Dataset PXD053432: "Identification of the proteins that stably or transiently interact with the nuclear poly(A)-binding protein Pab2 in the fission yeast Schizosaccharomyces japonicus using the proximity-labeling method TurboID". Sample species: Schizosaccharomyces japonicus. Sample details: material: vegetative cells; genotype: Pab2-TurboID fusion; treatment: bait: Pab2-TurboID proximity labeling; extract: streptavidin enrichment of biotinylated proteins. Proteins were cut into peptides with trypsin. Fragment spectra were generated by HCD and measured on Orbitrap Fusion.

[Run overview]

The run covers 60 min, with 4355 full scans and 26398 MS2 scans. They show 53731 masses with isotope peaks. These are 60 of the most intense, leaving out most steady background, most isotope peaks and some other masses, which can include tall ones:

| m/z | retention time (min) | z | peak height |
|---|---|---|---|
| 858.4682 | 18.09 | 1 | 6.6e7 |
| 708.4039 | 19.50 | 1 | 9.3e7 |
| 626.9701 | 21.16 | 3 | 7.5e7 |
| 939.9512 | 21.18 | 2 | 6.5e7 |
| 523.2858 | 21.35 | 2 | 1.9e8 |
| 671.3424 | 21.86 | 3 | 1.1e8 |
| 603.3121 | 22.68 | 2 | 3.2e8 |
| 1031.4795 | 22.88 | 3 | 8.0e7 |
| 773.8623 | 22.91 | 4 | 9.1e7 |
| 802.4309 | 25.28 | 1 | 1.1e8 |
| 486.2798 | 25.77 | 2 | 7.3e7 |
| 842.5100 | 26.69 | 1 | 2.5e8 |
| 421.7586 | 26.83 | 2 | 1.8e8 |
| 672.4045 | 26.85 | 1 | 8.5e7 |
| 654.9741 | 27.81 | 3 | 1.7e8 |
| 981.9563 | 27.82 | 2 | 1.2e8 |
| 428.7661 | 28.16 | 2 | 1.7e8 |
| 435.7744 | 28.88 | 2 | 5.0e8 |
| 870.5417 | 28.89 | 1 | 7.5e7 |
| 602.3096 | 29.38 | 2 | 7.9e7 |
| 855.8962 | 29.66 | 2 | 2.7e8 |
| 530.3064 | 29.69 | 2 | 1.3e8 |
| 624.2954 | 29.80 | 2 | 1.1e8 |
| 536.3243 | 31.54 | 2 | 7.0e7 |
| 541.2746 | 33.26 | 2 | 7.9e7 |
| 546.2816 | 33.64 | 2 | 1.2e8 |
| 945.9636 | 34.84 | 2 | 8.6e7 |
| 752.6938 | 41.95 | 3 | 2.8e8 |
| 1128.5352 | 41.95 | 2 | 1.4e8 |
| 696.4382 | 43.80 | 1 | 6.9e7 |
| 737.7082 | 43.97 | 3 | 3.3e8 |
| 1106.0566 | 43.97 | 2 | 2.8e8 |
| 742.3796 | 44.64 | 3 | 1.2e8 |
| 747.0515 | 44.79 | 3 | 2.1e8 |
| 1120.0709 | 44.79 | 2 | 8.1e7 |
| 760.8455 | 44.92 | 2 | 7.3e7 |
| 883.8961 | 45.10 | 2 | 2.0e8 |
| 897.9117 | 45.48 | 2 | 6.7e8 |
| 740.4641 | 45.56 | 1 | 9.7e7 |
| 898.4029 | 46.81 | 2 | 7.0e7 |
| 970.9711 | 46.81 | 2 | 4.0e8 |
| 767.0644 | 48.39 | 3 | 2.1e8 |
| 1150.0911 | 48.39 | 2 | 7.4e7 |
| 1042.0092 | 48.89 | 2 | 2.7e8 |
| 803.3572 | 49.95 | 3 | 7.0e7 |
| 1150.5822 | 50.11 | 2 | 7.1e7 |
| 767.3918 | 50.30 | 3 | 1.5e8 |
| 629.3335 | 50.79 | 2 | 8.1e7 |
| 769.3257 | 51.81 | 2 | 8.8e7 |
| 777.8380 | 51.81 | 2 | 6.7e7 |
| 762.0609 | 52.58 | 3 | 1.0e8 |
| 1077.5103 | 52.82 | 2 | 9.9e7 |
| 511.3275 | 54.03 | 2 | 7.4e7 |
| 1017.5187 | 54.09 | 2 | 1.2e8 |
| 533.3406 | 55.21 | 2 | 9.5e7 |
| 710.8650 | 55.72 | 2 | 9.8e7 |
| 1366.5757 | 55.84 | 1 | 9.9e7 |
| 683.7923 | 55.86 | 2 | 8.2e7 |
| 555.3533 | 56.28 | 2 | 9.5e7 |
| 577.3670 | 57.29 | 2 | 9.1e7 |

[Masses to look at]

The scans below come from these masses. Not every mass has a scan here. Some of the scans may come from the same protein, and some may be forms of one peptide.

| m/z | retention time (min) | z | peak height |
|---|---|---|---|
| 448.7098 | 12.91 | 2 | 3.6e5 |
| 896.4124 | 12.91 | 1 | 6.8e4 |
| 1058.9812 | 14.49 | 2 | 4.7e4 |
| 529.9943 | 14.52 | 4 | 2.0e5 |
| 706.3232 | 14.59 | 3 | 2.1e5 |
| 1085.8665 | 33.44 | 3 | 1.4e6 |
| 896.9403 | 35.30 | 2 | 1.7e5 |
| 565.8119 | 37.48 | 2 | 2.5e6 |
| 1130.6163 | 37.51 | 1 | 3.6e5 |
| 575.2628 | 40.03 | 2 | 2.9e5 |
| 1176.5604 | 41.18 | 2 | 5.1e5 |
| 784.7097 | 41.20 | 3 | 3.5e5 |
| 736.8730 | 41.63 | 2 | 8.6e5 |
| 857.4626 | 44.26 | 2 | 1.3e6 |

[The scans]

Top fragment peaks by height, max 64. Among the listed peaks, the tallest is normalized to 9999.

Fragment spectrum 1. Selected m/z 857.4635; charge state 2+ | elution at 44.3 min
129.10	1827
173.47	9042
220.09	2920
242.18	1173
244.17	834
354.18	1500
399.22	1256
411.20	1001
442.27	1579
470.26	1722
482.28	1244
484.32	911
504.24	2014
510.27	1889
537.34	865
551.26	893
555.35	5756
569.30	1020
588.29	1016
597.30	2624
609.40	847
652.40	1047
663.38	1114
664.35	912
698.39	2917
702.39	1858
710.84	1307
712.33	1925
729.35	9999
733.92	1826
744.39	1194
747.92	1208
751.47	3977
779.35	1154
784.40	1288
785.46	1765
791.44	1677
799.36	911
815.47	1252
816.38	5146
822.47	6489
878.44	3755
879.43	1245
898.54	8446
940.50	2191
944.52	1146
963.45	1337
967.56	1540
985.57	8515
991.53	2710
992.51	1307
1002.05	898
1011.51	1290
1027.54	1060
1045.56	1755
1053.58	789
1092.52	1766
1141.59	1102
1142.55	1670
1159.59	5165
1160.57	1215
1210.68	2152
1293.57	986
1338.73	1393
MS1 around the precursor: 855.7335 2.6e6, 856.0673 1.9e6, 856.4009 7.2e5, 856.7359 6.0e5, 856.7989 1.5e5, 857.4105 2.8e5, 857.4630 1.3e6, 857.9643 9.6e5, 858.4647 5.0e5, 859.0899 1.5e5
Candidates:
1. LKLEAPVFSPQQGVSN - confident
Annotated peaks: 220.09: y2, 504.24: y5, 729.35: y7, 816.38: y8, 963.45: y9, 1159.59: y11, 242.18: b2, 484.32: b4, 555.35: b5, 652.40: b6, 751.47: b7, 898.54: b8, 985.57: b9, 1210.68: b11, 1338.73: b12, 698.39: b13++, 747.92: b14++, 791.44: b15++, 712.33: y7-NH3, 799.36: y8-NH3, 1142.55: y11-NH3, 537.34: b5-H2O, 967.56: b9-H2O, 354.18: int. PQQ, 411.20: int. PQQG, 510.27: int. PQQGV, 597.30: int. PQQGVS

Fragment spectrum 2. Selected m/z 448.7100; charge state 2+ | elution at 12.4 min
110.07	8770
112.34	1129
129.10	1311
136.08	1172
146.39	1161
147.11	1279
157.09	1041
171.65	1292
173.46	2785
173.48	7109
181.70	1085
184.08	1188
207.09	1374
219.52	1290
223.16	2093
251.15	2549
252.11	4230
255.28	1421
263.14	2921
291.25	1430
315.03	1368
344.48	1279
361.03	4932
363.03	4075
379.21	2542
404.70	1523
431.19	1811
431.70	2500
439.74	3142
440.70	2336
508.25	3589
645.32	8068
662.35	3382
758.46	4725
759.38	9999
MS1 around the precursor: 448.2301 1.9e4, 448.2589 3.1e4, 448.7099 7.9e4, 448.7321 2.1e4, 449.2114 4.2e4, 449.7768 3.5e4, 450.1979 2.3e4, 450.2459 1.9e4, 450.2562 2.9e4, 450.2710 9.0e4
Candidates:
1. HNHEFGR - fairly confident
Annotated peaks: 379.21: y3, 508.25: y4, 645.32: y5, 252.11: b2, 110.07: immonium H

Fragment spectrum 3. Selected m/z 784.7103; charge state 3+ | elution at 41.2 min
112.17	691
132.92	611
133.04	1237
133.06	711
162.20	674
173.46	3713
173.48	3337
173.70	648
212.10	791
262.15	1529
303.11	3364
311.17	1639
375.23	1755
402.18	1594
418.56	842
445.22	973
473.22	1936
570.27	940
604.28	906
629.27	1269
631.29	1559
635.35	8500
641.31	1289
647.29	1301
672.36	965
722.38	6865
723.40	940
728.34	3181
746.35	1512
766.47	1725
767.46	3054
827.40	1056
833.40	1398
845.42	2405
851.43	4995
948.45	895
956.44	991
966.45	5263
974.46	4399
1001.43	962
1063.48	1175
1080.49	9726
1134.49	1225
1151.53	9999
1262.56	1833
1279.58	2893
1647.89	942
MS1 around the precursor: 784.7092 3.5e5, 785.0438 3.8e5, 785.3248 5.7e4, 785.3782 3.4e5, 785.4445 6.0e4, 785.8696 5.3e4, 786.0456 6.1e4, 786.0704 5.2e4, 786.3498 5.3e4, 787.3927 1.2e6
Candidates:
1. AAC[+57.0215]VASSVVEVQANDESPYLSR - confident
Annotated peaks: 262.15: y2, 375.23: y3, 635.35: y5, 722.38: y6, 851.43: y7, 966.45: y8, 1080.49: y9, 1151.53: y10, 303.11: b3, 402.18: b4, 473.22: b5, 746.35: b8, 845.42: b9, 974.46: b10, 948.45: y8-H2O, 1262.56: y11-NH3, 629.27: b7-H2O, 728.34: b8-H2O, 827.40: b9-H2O, 956.44: b10-H2O, 445.22: a5, 133.04: immonium C(cam)

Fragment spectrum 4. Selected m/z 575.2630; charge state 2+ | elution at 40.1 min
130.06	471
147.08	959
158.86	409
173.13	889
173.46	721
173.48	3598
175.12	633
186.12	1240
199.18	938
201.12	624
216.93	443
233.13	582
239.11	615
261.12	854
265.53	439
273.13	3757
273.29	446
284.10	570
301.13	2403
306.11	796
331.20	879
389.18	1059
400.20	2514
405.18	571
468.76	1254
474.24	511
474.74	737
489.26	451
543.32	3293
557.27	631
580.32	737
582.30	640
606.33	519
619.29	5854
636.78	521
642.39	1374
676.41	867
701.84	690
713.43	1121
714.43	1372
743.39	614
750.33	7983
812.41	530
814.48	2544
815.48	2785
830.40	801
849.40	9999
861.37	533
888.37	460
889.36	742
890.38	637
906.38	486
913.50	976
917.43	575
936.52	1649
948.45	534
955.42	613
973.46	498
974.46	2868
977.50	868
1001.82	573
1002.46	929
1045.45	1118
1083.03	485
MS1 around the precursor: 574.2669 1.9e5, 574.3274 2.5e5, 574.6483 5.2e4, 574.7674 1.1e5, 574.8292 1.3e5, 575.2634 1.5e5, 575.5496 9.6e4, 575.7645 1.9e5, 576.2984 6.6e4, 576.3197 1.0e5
Candidates:
1. NWVMPESMR - confident
Annotated peaks: 175.12: y1, 619.29: y5, 750.33: y6, 849.40: y7, 301.13: b2, 400.20: b3, 284.10: b2-NH3, 273.13: a2

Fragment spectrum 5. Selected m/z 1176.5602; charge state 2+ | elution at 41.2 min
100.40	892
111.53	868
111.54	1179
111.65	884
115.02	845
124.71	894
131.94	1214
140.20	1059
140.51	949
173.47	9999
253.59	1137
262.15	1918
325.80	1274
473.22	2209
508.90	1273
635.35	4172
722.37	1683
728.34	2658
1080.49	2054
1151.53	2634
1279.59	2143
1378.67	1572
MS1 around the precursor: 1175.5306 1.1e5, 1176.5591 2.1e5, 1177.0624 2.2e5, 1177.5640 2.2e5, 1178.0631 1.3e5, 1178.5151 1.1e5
Same neutral mass as scan 3, in a different charge state and at about the same time. Recurring here: that scan's b5, y2, y5, y6, y9 and y10.
Candidates:
1. AAC[+57.0215]VASSVVEVQANDESPYLSR - fairly confident
Annotated peaks: 262.15: y2, 635.35: y5, 722.37: y6, 1080.49: y9, 1151.53: y10, 1279.59: y11, 1378.67: y12, 473.22: b5, 728.34: b8-H2O

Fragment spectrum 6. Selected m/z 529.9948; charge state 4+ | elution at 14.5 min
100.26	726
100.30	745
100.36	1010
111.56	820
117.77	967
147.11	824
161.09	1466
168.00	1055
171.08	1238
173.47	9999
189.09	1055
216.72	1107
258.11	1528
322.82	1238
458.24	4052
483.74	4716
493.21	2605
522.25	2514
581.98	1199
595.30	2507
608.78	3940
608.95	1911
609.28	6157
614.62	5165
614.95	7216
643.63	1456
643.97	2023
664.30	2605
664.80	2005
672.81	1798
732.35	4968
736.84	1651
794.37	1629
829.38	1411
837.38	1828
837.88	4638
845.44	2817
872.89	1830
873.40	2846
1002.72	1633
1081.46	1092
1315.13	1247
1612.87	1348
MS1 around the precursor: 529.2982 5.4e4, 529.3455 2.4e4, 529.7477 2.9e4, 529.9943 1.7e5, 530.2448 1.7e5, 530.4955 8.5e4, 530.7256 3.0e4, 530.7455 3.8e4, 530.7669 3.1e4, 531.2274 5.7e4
Candidates:
1. TSSPASNQQSYPHHHPEGR - confident
Annotated peaks: 458.24: y4, 732.35: y6, 483.74: y8++, 322.82: y8+++, 608.78: y10++, 672.81: y11++, 736.84: y12++, 837.38: y14++, 872.89: y15++, 614.62: y16+++, 643.63: y17+++, 189.09: b2, 664.30: y11-NH3++, 171.08: b2-H2O, 258.11: b3-H2O, 161.09: a2, 614.95: y16+++ isotope, 643.97: y17+++ isotope, 873.40: y15++ isotope

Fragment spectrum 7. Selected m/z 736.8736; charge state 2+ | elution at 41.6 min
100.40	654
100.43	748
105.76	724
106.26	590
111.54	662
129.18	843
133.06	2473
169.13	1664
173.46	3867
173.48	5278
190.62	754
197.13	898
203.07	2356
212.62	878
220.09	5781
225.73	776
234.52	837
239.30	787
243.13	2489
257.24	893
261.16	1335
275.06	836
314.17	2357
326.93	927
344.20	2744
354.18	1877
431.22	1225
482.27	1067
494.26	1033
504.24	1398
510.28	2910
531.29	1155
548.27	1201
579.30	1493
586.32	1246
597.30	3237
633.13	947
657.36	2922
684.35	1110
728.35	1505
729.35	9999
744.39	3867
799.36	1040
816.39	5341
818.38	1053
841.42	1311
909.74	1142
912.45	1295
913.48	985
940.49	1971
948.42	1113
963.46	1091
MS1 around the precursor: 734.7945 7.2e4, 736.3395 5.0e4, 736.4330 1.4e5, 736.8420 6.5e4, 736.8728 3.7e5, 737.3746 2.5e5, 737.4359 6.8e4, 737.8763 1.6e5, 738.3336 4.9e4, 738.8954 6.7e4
Relative to scan 1, the neutral mass is about 241.18 Da lighter. The peaks in common include that scan's y2, y5, y7 and y8. Moved by the same mass: that scan's b4 to 243.13 (b2 here), b5 to 314.17 (b3 here), b8 to 657.36 (b6 here), b9 to 744.39 (b7 here).
Candidates:
1. LEAPVFSPQQGVSN - confident
Annotated peaks: 133.06: y1, 220.09: y2, 504.24: y5, 729.35: y7, 816.39: y8, 243.13: b2, 314.17: b3, 657.36: b6, 744.39: b7, 203.07: y2-NH3, 799.36: y8-NH3, 169.13: int. PV-CO, 197.13: int. PV, 344.20: int. PVF, 354.18: int. PQQ, 597.30: int. PQQGVS

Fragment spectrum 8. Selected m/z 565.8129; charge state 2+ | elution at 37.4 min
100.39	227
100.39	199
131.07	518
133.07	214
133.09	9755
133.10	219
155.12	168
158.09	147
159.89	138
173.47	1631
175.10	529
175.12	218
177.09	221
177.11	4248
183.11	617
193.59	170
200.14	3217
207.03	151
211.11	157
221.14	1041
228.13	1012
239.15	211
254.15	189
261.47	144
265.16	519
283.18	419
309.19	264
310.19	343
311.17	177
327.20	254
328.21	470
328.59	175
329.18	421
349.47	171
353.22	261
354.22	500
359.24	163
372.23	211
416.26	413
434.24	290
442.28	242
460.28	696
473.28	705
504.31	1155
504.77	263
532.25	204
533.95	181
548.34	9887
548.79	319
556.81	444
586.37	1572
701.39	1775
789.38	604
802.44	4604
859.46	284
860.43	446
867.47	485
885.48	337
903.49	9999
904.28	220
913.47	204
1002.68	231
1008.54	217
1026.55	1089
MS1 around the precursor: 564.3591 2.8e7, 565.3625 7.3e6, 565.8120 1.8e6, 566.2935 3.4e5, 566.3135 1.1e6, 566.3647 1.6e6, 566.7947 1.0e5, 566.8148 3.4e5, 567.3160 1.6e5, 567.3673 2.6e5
Candidates:
1. NLTTDINAIR - confident
Annotated peaks: 175.12: y1, 359.24: y3, 473.28: y4, 586.37: y5, 701.39: y6, 802.44: y7, 903.49: y8, 228.13: b2, 329.18: b3, 885.48: y8-H2O, 211.11: b2-NH3, 311.17: b3-H2O, 200.14: a2, 556.81: p-H2O++

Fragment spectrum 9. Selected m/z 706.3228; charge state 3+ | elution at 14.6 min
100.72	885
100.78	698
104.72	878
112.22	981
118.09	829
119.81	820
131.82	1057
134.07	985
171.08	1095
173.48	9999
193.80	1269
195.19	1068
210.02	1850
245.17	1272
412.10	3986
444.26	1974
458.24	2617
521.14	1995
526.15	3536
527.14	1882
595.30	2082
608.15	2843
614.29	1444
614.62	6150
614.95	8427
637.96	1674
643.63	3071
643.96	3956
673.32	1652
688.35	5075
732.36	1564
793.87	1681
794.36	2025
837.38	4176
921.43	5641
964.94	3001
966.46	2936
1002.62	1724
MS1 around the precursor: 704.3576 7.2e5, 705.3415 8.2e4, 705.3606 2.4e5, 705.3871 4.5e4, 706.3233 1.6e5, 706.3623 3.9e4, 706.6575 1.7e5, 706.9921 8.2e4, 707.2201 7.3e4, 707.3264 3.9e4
Same neutral mass as scan 6, at another charge and at about the same time. Recurring here: that scan's y4, y6, y14++, y16+++ and y17+++.
Candidates:
1. TSSPASNQQSYPHHHPEGR - fairly confident
Annotated peaks: 458.24: y4, 595.30: y5, 732.36: y6, 966.46: y8, 793.87: y13++, 837.38: y14++, 921.43: y16++, 614.62: y16+++, 964.94: y17++, 643.63: y17+++, 171.08: b2-H2O, 614.95: y16+++ isotope, 643.96: y17+++ isotope

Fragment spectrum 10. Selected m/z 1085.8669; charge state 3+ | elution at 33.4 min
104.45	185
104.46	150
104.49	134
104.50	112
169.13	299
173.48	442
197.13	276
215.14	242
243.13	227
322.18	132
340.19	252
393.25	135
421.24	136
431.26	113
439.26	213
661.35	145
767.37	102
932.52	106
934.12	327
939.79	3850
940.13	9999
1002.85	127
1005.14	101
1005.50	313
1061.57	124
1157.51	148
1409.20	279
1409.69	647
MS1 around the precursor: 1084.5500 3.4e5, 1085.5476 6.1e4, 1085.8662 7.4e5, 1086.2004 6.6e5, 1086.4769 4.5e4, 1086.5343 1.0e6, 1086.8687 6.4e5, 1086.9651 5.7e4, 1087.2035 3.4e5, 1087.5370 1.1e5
Candidates:
1. EIPVPPAASSQAASSSDKPASTDEATVTEGVQK - tentative
Annotated peaks: 431.26: y4, 661.35: y6, 932.52: y9, 1061.57: y10, 1409.20: y29++, 243.13: b2, 340.19: b3, 439.26: b4, 322.18: b3-H2O, 421.24: b4-H2O, 215.14: a2, 1409.69: y29++ isotope

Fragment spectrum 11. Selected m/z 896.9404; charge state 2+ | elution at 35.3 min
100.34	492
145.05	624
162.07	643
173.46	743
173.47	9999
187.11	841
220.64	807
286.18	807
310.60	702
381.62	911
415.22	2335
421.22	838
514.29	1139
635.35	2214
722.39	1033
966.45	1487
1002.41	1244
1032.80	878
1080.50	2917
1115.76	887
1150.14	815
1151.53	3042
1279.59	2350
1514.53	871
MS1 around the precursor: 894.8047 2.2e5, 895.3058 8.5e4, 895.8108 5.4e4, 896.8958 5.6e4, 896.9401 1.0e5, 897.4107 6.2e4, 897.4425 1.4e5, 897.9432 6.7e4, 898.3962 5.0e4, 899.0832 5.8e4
Relative to scan 5, the neutral mass is about 559.24 Da lighter. Recurring here: scan 5's y5, y6, y9, y10 and y11.
Candidates:
1. SVVEVQANDESPYLSR - confident
Annotated peaks: 635.35: y5, 722.39: y6, 966.45: y8, 1080.50: y9, 1151.53: y10, 1279.59: y11, 187.11: b2, 286.18: b3, 415.22: b4, 514.29: b5

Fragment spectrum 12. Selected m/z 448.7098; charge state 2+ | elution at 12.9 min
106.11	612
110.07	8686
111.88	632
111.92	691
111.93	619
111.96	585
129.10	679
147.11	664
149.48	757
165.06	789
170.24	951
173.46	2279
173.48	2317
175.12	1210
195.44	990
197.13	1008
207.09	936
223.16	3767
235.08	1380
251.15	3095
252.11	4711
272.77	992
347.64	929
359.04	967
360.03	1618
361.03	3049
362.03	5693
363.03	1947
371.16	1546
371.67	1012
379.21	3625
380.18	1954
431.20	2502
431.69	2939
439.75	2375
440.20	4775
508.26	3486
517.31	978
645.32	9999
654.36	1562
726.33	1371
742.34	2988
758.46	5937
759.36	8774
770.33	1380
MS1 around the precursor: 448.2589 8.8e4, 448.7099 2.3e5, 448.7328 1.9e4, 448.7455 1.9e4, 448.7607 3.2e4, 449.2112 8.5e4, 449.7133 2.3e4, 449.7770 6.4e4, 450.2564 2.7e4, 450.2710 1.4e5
The same precursor as scan 2. Recurring here: that scan's b2, y3, y4 and y5.
Candidates:
1. HNHEFGR - confident
Annotated peaks: 175.12: y1, 379.21: y3, 508.26: y4, 645.32: y5, 759.36: y6, 380.18: y6++, 252.11: b2, 742.34: y6-NH3, 371.67: y6-NH3++, 235.08: b2-NH3, 371.16: b3-H2O, 440.20: p-NH3++, 110.07: immonium H

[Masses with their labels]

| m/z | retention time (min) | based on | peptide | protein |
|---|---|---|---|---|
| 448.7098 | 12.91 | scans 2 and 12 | HNHEFGR | slr1 |
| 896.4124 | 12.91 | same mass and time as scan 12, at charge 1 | HNHEFGR | slr1 |
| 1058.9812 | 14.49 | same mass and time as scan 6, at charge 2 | TSSPASNQQSYPHHHPEGR | slr1 |
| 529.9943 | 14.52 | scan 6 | TSSPASNQQSYPHHHPEGR | slr1 |
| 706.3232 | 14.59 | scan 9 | TSSPASNQQSYPHHHPEGR | slr1 |
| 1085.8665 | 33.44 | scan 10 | EIPVPPAASSQAASSSDKPASTDEATVTEGVQK (uncertain) | slr1, if the peptide is right |
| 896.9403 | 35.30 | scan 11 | SVVEVQANDESPYLSR | slr1 |
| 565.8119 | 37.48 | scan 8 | NLTTDINAIR | slr1 |
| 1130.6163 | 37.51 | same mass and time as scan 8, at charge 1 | NLTTDINAIR | slr1 |
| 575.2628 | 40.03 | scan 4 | NWVMPESMR | slr1 |
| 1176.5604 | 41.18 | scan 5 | AAC[+57.0215]VASSVVEVQANDESPYLSR | slr1 |
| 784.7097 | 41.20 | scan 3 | AAC[+57.0215]VASSVVEVQANDESPYLSR | slr1 |
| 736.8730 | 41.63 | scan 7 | LEAPVFSPQQGVSN | slr1 |
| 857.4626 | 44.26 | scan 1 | LKLEAPVFSPQQGVSN | slr1 |

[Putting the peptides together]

- Scans 1, 2, 3, 4, 5, 6, 7, 8, 9, 11 and 12: 8 peptides of RNA-binding protein (slr1, B6JXA2). These scans cover residues 181-187, 265-283, 316-347, 356-364 and 398-413 of its 413 residues. Scan 10 may belong here too.